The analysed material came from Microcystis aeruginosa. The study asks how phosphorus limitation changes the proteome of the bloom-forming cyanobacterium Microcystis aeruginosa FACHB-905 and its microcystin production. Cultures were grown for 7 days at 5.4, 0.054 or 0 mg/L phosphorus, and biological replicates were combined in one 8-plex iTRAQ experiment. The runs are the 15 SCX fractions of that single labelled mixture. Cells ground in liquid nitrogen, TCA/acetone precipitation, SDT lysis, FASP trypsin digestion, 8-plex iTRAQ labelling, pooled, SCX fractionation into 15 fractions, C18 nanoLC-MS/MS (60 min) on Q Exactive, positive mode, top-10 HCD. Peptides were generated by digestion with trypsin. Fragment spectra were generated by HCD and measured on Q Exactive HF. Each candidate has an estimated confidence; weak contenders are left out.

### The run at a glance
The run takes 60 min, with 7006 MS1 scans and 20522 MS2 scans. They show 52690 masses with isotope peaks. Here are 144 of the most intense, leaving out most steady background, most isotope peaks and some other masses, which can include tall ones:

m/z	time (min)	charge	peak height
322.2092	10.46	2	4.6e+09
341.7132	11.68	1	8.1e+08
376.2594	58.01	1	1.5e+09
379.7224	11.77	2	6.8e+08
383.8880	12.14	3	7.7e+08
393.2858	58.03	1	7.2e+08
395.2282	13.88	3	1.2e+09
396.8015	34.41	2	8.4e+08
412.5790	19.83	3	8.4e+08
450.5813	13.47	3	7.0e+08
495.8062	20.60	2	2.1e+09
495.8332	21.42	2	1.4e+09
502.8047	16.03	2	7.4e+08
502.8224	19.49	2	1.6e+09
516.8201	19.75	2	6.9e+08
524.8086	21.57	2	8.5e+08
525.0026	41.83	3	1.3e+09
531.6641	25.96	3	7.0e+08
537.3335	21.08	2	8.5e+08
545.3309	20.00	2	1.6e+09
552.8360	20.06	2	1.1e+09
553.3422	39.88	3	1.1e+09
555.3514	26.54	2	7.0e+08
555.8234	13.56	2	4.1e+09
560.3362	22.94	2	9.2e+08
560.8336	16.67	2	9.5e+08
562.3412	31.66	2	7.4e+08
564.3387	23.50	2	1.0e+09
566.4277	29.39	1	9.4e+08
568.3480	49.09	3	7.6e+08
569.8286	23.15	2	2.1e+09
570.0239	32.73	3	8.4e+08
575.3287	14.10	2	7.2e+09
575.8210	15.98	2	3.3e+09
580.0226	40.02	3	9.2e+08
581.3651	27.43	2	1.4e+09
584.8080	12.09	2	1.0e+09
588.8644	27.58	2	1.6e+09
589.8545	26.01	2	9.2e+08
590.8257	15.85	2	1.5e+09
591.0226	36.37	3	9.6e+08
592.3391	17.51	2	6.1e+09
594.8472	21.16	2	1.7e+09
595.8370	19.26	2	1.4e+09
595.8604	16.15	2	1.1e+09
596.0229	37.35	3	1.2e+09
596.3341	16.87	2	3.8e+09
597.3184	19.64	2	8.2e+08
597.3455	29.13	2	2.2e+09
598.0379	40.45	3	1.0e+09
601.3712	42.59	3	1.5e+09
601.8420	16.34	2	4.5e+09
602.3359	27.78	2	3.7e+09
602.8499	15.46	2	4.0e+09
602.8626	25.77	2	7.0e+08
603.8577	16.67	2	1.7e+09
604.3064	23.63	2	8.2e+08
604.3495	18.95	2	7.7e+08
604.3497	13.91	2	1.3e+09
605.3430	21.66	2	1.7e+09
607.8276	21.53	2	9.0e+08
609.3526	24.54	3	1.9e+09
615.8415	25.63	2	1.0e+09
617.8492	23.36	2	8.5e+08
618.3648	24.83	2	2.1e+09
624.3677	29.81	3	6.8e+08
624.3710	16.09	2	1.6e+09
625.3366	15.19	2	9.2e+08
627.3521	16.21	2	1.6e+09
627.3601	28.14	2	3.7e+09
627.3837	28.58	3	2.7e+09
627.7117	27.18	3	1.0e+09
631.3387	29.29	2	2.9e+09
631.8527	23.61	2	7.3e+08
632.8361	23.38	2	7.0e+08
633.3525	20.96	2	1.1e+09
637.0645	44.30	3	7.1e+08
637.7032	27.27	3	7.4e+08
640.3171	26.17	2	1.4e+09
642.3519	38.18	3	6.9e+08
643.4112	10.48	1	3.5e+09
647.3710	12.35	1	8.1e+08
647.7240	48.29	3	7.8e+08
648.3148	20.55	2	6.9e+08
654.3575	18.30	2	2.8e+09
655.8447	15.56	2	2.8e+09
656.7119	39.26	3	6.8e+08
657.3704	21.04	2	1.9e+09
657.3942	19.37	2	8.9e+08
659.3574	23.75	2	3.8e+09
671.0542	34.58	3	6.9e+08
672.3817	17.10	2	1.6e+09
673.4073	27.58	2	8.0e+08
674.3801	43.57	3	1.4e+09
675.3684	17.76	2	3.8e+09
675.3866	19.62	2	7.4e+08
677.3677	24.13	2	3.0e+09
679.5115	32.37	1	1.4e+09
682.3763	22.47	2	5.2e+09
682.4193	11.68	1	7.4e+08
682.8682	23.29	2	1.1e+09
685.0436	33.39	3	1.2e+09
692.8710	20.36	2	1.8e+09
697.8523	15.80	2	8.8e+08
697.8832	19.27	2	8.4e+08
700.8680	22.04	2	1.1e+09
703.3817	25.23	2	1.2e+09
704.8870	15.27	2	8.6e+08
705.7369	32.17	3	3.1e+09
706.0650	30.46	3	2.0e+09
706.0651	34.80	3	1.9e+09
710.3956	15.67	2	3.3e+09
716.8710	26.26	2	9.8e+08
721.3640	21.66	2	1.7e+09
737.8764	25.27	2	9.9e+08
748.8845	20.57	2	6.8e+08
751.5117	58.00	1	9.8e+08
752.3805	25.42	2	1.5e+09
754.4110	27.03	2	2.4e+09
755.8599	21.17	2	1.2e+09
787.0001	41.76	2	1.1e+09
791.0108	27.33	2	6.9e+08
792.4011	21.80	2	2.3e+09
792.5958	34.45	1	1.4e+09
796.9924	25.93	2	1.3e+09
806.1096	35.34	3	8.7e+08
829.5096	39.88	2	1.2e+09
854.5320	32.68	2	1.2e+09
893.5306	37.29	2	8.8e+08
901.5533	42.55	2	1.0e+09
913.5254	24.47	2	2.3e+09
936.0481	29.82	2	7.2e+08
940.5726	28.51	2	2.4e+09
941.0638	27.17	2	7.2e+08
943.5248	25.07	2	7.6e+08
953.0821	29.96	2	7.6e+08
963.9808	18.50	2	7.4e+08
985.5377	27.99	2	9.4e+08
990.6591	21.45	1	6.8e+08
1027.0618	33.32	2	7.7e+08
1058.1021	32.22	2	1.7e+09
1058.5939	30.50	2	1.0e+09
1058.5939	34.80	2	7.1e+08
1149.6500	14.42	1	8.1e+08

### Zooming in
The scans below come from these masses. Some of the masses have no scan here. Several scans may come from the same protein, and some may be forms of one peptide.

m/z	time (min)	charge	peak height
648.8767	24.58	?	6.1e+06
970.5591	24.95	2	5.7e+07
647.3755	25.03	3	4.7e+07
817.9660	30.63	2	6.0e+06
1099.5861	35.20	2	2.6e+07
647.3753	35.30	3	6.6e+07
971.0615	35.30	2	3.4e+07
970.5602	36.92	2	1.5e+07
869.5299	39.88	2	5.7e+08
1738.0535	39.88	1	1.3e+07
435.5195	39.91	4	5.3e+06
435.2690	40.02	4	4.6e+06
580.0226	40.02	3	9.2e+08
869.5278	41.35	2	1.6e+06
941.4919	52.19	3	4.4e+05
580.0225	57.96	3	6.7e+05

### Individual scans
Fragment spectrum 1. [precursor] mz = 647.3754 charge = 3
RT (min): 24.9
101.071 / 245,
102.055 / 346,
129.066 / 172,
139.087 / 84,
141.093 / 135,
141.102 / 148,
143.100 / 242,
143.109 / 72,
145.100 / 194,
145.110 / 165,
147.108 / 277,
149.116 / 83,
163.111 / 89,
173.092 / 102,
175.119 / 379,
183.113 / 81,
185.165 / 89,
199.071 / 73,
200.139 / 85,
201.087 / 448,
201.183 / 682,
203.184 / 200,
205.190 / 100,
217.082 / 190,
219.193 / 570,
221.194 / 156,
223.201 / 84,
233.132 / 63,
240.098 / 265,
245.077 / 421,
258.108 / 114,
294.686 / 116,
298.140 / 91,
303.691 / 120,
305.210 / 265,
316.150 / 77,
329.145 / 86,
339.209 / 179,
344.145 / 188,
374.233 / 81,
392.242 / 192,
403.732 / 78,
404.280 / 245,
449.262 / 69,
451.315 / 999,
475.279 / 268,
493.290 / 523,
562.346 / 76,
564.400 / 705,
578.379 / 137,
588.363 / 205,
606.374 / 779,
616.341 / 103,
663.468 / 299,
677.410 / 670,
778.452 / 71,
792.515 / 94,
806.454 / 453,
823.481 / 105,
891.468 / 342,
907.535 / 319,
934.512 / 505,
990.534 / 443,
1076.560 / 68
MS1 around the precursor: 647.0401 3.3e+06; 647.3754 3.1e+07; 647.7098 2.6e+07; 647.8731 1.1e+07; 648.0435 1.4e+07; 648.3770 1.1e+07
Annotated peaks: [(101.07, "imm(Q)"), (102.06, "imm(E)"), (173.09, "internal AE-CO"), (201.09, "internal AE"), (217.08, "internal N[Deamidated]E-CO"), (240.10, "internal EQ-H2O"), (245.08, "internal N[Deamidated]E"), (258.11, "internal EQ"), (305.21, "cleaved tag"), (329.15, "internal AEQ"), (344.15, "internal VN[Deamidated]E"), (392.24, "b1"), (451.32, "y1"), (475.28, "b2-H2O"), (493.29, "b2"), (564.40, "y2"), (578.38, "a3"), (588.36, "b3-H2O"), (606.37, "b3"), (663.47, "y3"), (677.41, "b4"), (778.45, "a5"), (792.52, "y4"), (806.45, "b5"), (907.54, "y5"), (934.51, "b6")]
Rank 1: [iTRAQ8plex]-STIAEQVN[Deamidated]EVLK[iTRAQ8plex]
Assignment confidence: 99%
Source protein: Glyceraldehyde-3-phosphate dehydrogenase (MAE_25030, B0JHH3)

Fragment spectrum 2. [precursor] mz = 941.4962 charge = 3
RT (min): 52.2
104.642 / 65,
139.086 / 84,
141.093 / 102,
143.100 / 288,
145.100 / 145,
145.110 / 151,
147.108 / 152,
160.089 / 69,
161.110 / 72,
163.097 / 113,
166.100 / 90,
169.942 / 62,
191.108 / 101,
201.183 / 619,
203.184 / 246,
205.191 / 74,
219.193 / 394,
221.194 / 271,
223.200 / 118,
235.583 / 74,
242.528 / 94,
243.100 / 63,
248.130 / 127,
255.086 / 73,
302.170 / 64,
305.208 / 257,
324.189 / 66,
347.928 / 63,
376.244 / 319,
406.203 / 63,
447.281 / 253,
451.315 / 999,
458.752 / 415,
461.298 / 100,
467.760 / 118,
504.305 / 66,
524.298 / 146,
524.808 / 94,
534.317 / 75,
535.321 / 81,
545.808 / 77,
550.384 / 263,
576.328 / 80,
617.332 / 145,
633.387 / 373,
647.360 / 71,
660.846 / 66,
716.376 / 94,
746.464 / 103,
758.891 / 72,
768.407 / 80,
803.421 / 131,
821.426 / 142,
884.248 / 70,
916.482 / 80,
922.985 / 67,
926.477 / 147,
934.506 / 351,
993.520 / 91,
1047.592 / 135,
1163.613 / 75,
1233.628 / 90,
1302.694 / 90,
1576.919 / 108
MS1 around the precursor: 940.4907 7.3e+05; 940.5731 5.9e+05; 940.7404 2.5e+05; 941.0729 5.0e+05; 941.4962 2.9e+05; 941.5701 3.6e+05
Annotated peaks: [(302.17, "internal SLT"), (305.21, "cleaved tag"), (451.32, "y1"), (461.30, "b2"), (550.38, "y2"), (576.33, "b3"), (647.36, "b4"), (716.38, "b5-H2O"), (803.42, "b6-H2O"), (821.43, "b6"), (926.48, "y6"), (934.51, "b7"), (993.52, "y7-CH4SO"), (1047.59, "b8")]
Rank 1: [iTRAQ8plex]-GVDASSIIDASLTMVMGGDM[Oxidation]VK[iTRAQ8plex] as its M+1 isotope
Assignment confidence: 85%
Other contenders: something unlisted, 15%
Source protein: Glyceraldehyde-3-phosphate dehydrogenase (MAE_25030, B0JHH3)

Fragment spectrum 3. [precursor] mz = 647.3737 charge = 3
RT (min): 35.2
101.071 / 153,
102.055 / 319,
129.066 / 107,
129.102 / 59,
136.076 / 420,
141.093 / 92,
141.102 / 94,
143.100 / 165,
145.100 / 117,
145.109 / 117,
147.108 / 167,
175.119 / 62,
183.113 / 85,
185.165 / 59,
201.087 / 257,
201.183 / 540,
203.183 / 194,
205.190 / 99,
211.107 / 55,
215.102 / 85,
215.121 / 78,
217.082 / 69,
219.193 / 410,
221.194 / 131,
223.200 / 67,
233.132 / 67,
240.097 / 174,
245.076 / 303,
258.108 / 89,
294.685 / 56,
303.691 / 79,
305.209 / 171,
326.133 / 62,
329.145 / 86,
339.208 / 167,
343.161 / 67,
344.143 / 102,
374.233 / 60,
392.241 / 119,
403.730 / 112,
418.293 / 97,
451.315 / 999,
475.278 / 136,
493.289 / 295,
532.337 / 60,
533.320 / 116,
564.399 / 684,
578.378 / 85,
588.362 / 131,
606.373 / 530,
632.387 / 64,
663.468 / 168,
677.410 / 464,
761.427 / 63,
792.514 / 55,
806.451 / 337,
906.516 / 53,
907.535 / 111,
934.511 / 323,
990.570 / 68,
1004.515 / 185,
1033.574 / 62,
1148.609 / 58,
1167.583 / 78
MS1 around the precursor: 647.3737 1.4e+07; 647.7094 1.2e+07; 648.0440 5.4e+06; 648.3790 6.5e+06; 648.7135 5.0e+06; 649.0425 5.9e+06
Same precursor as scan 1, but 10 min later. The peaks in common include that scan's b4, b5, b6, y1, y2, y3, y4 and y5.
Annotated peaks: [(101.07, "imm(Q)"), (102.06, "imm(E)"), (201.09, "internal AE"), (215.10, "internal VN[Deamidated]"), (217.08, "internal N[Deamidated]E-CO"), (240.10, "internal EQ-H2O"), (245.08, "internal N[Deamidated]E"), (258.11, "internal EQ"), (305.21, "cleaved tag"), (326.13, "internal VN[Deamidated]E-H2O"), (329.15, "internal AEQ"), (343.16, "internal QVN[Deamidated]"), (344.14, "internal VN[Deamidated]E"), (392.24, "b1"), (451.32, "y1"), (475.28, "b2-H2O"), (493.29, "b2"), (564.40, "y2"), (578.38, "a3"), (588.36, "b3-H2O"), (606.37, "b3"), (663.47, "y3"), (677.41, "b4"), (792.51, "y4"), (806.45, "b5"), (906.52, "a6"), (907.54, "y5"), (934.51, "b6"), (1033.57, "b7"), (1148.61, "b8")]
Rank 1: [iTRAQ8plex]-STIAEQVN[Deamidated]EVLK[iTRAQ8plex]
Assignment confidence: 99%
Source protein: Glyceraldehyde-3-phosphate dehydrogenase (MAE_25030, B0JHH3)

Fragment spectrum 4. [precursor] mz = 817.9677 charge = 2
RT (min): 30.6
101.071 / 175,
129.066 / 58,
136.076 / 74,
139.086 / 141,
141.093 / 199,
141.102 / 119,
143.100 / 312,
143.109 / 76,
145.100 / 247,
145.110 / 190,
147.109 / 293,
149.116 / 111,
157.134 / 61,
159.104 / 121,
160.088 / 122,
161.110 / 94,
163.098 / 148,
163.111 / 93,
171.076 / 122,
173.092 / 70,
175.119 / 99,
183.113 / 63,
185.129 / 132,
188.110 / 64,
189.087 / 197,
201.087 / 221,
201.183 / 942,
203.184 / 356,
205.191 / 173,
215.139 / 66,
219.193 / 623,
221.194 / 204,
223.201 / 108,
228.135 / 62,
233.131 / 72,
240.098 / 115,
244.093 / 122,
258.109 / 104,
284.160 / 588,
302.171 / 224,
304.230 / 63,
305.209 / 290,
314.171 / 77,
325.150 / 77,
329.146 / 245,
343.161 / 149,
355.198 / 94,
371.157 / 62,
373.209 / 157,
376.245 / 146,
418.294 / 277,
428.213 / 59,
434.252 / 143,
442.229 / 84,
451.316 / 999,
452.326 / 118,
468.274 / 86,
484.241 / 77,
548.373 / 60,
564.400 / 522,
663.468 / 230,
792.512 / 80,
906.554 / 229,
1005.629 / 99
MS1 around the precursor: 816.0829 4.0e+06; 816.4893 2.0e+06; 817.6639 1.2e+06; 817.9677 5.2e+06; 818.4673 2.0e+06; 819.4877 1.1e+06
Relative to scan 3, this peptide measures about 305.18 Da lighter. The peaks in common include scan 3's y1, y2, y3 and y4.
Annotated peaks: [(101.07, "imm(Q)"), (171.08, "b2-H2O"), (189.09, "b2"), (284.16, "b3-H2O"), (302.17, "b3"), (305.21, "cleaved tag"), (314.17, "internal IAE"), (325.15, "internal VNE-H2O"), (329.15, "internal AEQ"), (343.16, "internal VNE"), (355.20, "b4-H2O"), (373.21, "b4"), (428.21, "internal AEQV"), (442.23, "internal IAEQ"), (451.32, "y1"), (484.24, "b5-H2O"), (564.40, "y2"), (663.47, "y3"), (792.51, "y4"), (906.55, "y5"), (1005.63, "y6")]
Rank 1: STIAEQVNEVLK[iTRAQ8plex]
Assignment confidence: 99%
Source protein: Glyceraldehyde-3-phosphate dehydrogenase (MAE_25030, B0JHH3)

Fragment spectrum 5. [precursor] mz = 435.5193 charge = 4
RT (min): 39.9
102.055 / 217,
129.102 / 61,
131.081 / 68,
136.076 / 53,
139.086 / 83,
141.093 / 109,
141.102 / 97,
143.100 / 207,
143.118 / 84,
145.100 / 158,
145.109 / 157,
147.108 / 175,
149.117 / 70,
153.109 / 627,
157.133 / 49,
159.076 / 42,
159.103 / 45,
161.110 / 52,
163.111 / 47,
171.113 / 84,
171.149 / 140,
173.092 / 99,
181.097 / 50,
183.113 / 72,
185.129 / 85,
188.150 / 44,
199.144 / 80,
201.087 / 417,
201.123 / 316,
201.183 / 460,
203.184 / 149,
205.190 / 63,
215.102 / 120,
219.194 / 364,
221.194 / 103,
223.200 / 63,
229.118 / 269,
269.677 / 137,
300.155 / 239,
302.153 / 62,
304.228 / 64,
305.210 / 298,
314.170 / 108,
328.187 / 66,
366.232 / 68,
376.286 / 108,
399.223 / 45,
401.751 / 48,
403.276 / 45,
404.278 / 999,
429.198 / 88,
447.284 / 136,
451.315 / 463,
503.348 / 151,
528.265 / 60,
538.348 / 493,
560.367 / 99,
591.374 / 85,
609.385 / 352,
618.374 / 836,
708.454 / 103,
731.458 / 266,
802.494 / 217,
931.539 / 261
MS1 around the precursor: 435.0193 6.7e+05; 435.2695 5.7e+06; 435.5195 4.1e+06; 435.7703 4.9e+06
Annotated peaks: [(102.06, "imm(E)"), (269.68, "y2^2"), (300.16, "internal DLA"), (305.21, "cleaved tag"), (314.17, "internal LAE"), (328.19, "internal VDL"), (376.29, "a1"), (399.22, "internal VDLA"), (404.28, "b1"), (429.20, "internal DLAE"), (451.32, "y1"), (503.35, "b2"), (538.35, "y2"), (591.37, "y3-H2O"), (609.39, "y3"), (618.37, "b3"), (708.45, "y4"), (731.46, "b4"), (802.49, "b5"), (931.54, "b6")]
Rank 1: [iTRAQ8plex]-VVDLAEVVASK[iTRAQ8plex] as its M+1 isotope
Assignment confidence: 99%
Source protein: Glyceraldehyde-3-phosphate dehydrogenase (MAE_25030, B0JHH3)

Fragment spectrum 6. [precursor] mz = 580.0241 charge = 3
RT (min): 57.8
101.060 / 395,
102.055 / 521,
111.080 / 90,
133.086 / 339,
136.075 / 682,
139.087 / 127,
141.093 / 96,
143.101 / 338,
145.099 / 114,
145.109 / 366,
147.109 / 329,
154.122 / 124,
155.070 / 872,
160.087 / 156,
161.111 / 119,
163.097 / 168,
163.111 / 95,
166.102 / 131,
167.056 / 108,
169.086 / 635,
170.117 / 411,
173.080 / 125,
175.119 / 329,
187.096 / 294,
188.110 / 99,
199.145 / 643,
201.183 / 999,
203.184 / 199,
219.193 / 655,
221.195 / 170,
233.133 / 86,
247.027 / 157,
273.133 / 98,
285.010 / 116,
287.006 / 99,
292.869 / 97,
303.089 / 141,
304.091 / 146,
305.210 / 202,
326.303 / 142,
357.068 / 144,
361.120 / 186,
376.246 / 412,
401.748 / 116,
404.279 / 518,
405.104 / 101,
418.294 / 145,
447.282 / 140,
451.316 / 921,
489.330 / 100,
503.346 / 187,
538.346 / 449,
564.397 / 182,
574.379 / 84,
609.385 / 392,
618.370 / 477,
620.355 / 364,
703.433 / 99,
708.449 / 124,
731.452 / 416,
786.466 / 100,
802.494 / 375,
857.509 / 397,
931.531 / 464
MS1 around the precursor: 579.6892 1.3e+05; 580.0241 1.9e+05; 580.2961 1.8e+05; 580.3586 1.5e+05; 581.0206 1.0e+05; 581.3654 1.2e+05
Annotated peaks: [(102.06, "imm(E)"), (305.21, "cleaved tag"), (404.28, "b1"), (451.32, "y1"), (503.35, "b2"), (538.35, "y2"), (609.39, "y3"), (618.37, "b3"), (708.45, "y4"), (731.45, "b4"), (802.49, "b5"), (931.53, "b6")]
Rank 1: [iTRAQ8plex]-VVDLAEVVASK[iTRAQ8plex]
Assignment confidence: 99%
Source protein: Glyceraldehyde-3-phosphate dehydrogenase (MAE_25030, B0JHH3)

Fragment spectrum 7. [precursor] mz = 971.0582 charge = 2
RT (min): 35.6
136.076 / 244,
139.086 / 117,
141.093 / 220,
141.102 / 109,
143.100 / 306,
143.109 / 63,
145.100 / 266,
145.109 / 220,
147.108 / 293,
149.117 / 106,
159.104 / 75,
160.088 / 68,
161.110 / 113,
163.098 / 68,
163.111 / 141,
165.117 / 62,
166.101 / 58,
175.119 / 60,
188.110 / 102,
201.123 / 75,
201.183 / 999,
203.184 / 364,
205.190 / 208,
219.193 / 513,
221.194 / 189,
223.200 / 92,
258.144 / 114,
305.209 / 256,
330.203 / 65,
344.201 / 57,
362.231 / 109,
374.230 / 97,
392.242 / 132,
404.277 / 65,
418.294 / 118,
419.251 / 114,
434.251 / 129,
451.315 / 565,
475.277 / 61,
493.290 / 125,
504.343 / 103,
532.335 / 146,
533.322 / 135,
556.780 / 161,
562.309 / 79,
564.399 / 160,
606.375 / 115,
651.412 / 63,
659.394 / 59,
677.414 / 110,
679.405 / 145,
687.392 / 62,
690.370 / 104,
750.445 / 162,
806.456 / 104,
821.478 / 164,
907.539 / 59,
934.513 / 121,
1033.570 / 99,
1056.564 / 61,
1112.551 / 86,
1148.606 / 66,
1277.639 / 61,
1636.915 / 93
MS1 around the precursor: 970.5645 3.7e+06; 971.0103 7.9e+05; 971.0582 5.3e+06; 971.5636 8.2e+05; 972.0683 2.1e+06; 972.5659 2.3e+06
Annotated peaks: [(305.21, "cleaved tag"), (392.24, "b1"), (451.32, "y1"), (475.28, "b2-H2O"), (493.29, "b2"), (564.40, "y2"), (606.38, "b3"), (659.39, "b4-H2O"), (677.41, "b4"), (806.46, "b5"), (907.54, "y5"), (934.51, "b6"), (1033.57, "b7"), (1148.61, "b8"), (1277.64, "b9")]
Rank 1: [iTRAQ8plex]-STIAEQVN[Deamidated]EVLK[iTRAQ8plex] as its M+1 isotope
Assignment confidence: 90%
Source protein: Glyceraldehyde-3-phosphate dehydrogenase (MAE_25030, B0JHH3)

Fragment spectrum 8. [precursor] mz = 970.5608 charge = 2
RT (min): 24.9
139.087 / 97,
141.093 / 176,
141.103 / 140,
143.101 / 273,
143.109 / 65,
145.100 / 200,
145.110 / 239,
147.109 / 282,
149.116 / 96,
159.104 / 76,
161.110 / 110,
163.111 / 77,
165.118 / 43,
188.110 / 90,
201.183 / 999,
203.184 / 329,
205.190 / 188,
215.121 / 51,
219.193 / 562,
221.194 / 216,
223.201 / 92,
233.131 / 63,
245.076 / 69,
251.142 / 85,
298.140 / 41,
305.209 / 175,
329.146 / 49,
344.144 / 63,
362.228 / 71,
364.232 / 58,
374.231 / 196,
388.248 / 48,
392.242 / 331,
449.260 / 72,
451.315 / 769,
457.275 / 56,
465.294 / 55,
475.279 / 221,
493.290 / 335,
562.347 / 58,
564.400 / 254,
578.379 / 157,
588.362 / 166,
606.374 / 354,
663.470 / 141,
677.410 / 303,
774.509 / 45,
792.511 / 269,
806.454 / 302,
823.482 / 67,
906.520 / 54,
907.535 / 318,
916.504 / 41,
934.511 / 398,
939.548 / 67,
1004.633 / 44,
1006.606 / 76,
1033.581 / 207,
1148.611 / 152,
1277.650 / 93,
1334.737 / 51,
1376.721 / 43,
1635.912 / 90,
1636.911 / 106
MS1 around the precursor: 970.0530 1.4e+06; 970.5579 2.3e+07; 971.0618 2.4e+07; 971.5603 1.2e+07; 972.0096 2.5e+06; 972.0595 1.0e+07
Same neutral mass as scan 1, in a different charge state and at about the same time. Shared peaks include that scan's b4, b5, b6, y1, y2, y3, y4 and y5.
Annotated peaks: [(245.08, "internal N[Deamidated]E"), (305.21, "cleaved tag"), (329.15, "internal AEQ"), (344.14, "internal VN[Deamidated]E"), (392.24, "b1"), (451.32, "y1"), (465.29, "a2"), (475.28, "b2-H2O"), (493.29, "b2"), (564.40, "y2"), (578.38, "a3"), (588.36, "b3-H2O"), (606.37, "b3"), (663.47, "y3"), (677.41, "b4"), (792.51, "y4"), (806.45, "b5"), (906.52, "a6"), (907.54, "y5"), (916.50, "b6-H2O"), (934.51, "b6"), (1006.61, "y6"), (1033.58, "b7"), (1148.61, "b8"), (1277.65, "b9"), (1334.74, "y9"), (1376.72, "b10")]
Rank 1: [iTRAQ8plex]-STIAEQVN[Deamidated]EVLK[iTRAQ8plex]
Assignment confidence: 99%
Source protein: Glyceraldehyde-3-phosphate dehydrogenase (MAE_25030, B0JHH3)

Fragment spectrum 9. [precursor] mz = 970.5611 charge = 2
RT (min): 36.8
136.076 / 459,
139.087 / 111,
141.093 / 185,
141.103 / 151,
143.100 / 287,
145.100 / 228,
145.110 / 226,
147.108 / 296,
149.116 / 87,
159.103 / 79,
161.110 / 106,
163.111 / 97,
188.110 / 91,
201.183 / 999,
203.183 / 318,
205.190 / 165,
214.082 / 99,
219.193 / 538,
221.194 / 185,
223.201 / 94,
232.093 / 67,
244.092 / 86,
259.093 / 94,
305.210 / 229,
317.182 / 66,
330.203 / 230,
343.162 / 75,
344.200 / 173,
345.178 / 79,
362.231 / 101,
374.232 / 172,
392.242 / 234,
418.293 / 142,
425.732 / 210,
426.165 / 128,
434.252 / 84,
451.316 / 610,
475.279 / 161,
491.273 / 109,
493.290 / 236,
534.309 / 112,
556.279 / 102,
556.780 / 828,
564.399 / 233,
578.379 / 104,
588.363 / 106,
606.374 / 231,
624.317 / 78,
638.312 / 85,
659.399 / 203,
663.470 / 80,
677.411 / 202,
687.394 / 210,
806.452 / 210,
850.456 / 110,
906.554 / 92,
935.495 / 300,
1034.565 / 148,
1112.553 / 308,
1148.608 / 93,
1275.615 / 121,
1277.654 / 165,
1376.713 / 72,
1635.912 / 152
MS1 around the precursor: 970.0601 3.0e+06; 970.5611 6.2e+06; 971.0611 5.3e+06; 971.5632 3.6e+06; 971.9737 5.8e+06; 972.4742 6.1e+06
The same precursor as scan 8, but 12 min later. A modification may sit on another residue here, which would move the fragments between the two sites. Shared peaks include scan 8's b4, b5, b8, b9, b10, y1, y2 and y3.
Annotated peaks: [(305.21, "cleaved tag"), (343.16, "internal Q[Deamidated]VN"), (392.24, "b1"), (451.32, "y1"), (475.28, "b2-H2O"), (493.29, "b2"), (564.40, "y2"), (578.38, "a3"), (588.36, "b3-H2O"), (606.37, "b3"), (659.40, "b4-H2O"), (663.47, "y3"), (677.41, "b4"), (806.45, "b5"), (906.55, "y5"), (935.50, "b6"), (1034.57, "b7"), (1148.61, "b8"), (1277.65, "b9"), (1376.71, "b10")]
Rank 1: [iTRAQ8plex]-STIAEQ[Deamidated]VNEVLK[iTRAQ8plex]
Assignment confidence: 99%
Source protein: Glyceraldehyde-3-phosphate dehydrogenase (MAE_25030, B0JHH3)

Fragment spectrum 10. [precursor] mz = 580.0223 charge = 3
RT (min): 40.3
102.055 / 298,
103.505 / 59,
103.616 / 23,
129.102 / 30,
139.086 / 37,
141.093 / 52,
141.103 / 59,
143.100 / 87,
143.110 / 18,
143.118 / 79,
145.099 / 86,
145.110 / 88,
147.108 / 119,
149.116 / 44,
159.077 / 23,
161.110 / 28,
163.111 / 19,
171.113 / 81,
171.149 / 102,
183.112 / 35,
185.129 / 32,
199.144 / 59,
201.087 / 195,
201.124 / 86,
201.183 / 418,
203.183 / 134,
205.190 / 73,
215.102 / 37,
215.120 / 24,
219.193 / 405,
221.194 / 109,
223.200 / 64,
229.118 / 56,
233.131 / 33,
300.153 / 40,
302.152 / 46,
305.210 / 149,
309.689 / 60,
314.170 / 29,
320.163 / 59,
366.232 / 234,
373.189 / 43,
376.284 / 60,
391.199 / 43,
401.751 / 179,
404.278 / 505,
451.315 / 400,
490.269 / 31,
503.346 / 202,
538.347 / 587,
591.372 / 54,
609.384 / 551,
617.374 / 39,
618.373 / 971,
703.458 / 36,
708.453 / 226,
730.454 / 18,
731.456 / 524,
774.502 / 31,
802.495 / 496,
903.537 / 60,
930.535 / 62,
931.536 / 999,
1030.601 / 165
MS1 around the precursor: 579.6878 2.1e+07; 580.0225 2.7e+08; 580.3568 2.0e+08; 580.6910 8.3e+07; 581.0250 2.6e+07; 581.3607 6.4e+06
The same precursor as scan 6, but 17 min earlier. Shared peaks include that scan's b3, b4, b5, b6, y1, y2, y3 and y4.
Annotated peaks: [(102.06, "imm(E)"), (143.12, "internal VA-CO"), (159.08, "internal AS"), (171.11, "internal VA"), (171.15, "internal VV-CO"), (185.13, "internal LA"), (199.14, "internal VV"), (201.09, "internal AE"), (201.12, "internal DL-CO"), (215.10, "internal VD"), (229.12, "internal DL"), (300.15, "internal DLA"), (305.21, "cleaved tag"), (314.17, "internal LAE"), (376.28, "a1"), (404.28, "b1"), (451.32, "y1"), (503.35, "b2"), (538.35, "y2"), (591.37, "y3-H2O"), (609.38, "y3"), (618.37, "b3"), (703.46, "a4"), (708.45, "y4"), (731.46, "b4"), (774.50, "a5"), (802.50, "b5"), (903.54, "a6"), (931.54, "b6"), (1030.60, "b7")]
Rank 1: [iTRAQ8plex]-VVDLAEVVASK[iTRAQ8plex]
Assignment confidence: 99%
Source protein: Glyceraldehyde-3-phosphate dehydrogenase (MAE_25030, B0JHH3)

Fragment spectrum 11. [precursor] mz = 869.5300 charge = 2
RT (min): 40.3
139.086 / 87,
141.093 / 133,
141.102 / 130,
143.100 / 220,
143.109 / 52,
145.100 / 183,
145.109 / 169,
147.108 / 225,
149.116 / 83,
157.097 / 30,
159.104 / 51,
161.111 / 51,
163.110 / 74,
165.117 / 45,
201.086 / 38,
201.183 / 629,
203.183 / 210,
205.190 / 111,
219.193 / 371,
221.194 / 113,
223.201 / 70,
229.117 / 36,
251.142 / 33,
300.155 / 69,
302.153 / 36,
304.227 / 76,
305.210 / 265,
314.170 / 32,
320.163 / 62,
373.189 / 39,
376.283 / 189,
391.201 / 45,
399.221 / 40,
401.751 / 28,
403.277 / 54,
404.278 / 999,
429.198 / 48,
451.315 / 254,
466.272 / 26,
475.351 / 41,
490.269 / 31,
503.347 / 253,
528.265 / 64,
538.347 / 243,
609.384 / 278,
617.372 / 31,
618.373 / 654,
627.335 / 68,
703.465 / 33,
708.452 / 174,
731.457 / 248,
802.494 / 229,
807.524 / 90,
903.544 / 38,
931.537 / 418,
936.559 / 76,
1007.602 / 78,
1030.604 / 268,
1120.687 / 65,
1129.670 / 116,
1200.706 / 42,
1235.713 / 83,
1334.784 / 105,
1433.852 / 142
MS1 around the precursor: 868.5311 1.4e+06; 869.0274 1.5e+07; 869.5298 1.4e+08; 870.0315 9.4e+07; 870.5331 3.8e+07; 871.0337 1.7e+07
The same neutral mass as scan 10, in a different charge state and at about the same time. Shared peaks include that scan's b4, b5, b6, b7, y1, y2, y3 and y4.
Annotated peaks: [(201.09, "internal AE"), (229.12, "internal DL"), (300.16, "internal DLA"), (305.21, "cleaved tag"), (314.17, "internal LAE"), (376.28, "a1"), (399.22, "internal VDLA"), (404.28, "b1"), (429.20, "internal DLAE"), (451.32, "y1"), (475.35, "a2"), (503.35, "b2"), (538.35, "y2"), (609.38, "y3"), (618.37, "b3"), (703.47, "a4"), (708.45, "y4"), (731.46, "b4"), (802.49, "b5"), (807.52, "y5"), (903.54, "a6"), (931.54, "b6"), (936.56, "y6"), (1007.60, "y7"), (1030.60, "b7"), (1120.69, "y8"), (1129.67, "b8"), (1200.71, "b9"), (1235.71, "y9"), (1334.78, "y10")]
Rank 1: [iTRAQ8plex]-VVDLAEVVASK[iTRAQ8plex]
Assignment confidence: 99%
Source protein: Glyceraldehyde-3-phosphate dehydrogenase (MAE_25030, B0JHH3)

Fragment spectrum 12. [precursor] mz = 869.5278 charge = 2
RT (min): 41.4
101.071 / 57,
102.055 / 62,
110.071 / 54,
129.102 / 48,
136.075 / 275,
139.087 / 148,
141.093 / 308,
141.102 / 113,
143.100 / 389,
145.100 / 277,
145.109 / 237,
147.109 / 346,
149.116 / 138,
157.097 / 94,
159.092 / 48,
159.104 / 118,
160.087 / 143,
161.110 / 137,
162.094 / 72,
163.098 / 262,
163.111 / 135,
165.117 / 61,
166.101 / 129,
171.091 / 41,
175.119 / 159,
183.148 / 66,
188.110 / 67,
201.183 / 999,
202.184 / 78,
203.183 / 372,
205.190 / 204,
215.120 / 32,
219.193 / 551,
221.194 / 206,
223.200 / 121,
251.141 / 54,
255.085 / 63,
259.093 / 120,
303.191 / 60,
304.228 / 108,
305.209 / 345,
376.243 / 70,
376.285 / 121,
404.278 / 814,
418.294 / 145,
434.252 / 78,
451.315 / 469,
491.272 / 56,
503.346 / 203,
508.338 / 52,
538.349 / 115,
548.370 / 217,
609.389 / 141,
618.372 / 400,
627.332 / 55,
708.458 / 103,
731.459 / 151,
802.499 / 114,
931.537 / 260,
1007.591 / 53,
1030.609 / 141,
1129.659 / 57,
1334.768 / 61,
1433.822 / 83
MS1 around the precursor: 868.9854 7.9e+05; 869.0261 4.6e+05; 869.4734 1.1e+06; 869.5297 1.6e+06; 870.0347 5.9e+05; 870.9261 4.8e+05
Same neutral mass as scan 10, in a different charge state. The peaks in common include that scan's b4, b5, b6, b7, y1, y2, y3 and y4.
Annotated peaks: [(102.06, "imm(E)"), (305.21, "cleaved tag"), (376.29, "a1"), (404.28, "b1"), (451.32, "y1"), (503.35, "b2"), (538.35, "y2"), (609.39, "y3"), (618.37, "b3"), (708.46, "y4"), (731.46, "b4"), (802.50, "b5"), (931.54, "b6"), (1007.59, "y7"), (1030.61, "b7"), (1129.66, "b8"), (1334.77, "y10")]
Rank 1: [iTRAQ8plex]-VVDLAEVVASK[iTRAQ8plex]
Assignment confidence: 99%
Source protein: Glyceraldehyde-3-phosphate dehydrogenase (MAE_25030, B0JHH3)

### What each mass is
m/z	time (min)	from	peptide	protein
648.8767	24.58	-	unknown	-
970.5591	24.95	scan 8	[iTRAQ8plex]-STIAEQVN[Deamidated]EVLK[iTRAQ8plex]	Glyceraldehyde-3-phosphate dehydrogenase (B0JHH3)
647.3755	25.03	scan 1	[iTRAQ8plex]-STIAEQVN[Deamidated]EVLK[iTRAQ8plex]	Glyceraldehyde-3-phosphate dehydrogenase (B0JHH3)
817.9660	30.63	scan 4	STIAEQVNEVLK[iTRAQ8plex]	Glyceraldehyde-3-phosphate dehydrogenase (B0JHH3)
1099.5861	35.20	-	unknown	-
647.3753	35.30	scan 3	[iTRAQ8plex]-STIAEQVN[Deamidated]EVLK[iTRAQ8plex]	Glyceraldehyde-3-phosphate dehydrogenase (B0JHH3)
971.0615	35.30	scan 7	[iTRAQ8plex]-STIAEQVN[Deamidated]EVLK[iTRAQ8plex] as its M+1 isotope	Glyceraldehyde-3-phosphate dehydrogenase (B0JHH3)
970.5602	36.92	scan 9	[iTRAQ8plex]-STIAEQ[Deamidated]VNEVLK[iTRAQ8plex]	Glyceraldehyde-3-phosphate dehydrogenase (B0JHH3)
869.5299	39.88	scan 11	[iTRAQ8plex]-VVDLAEVVASK[iTRAQ8plex]	Glyceraldehyde-3-phosphate dehydrogenase (B0JHH3)
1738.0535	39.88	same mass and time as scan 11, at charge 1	[iTRAQ8plex]-VVDLAEVVASK[iTRAQ8plex]	Glyceraldehyde-3-phosphate dehydrogenase (B0JHH3)
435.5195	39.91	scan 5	[iTRAQ8plex]-VVDLAEVVASK[iTRAQ8plex] as its M+1 isotope	Glyceraldehyde-3-phosphate dehydrogenase (B0JHH3)
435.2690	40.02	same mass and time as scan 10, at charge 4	[iTRAQ8plex]-VVDLAEVVASK[iTRAQ8plex]	Glyceraldehyde-3-phosphate dehydrogenase (B0JHH3)
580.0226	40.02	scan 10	[iTRAQ8plex]-VVDLAEVVASK[iTRAQ8plex]	Glyceraldehyde-3-phosphate dehydrogenase (B0JHH3)
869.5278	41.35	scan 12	[iTRAQ8plex]-VVDLAEVVASK[iTRAQ8plex]	Glyceraldehyde-3-phosphate dehydrogenase (B0JHH3)
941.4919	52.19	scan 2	[iTRAQ8plex]-GVDASSIIDASLTMVMGGDM[Oxidation]VK[iTRAQ8plex] as its M+1 isotope	Glyceraldehyde-3-phosphate dehydrogenase (B0JHH3)
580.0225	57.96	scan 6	[iTRAQ8plex]-VVDLAEVVASK[iTRAQ8plex]	Glyceraldehyde-3-phosphate dehydrogenase (B0JHH3)

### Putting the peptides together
- Scans 1, 2, 3, 4, 5, 6, 7, 8, 9, 10, 11 and 12: 3 peptides of Glyceraldehyde-3-phosphate dehydrogenase (MAE_25030, B0JHH3). These scans cover residues 253-264, 289-310 and 325-335 of its 338 residues.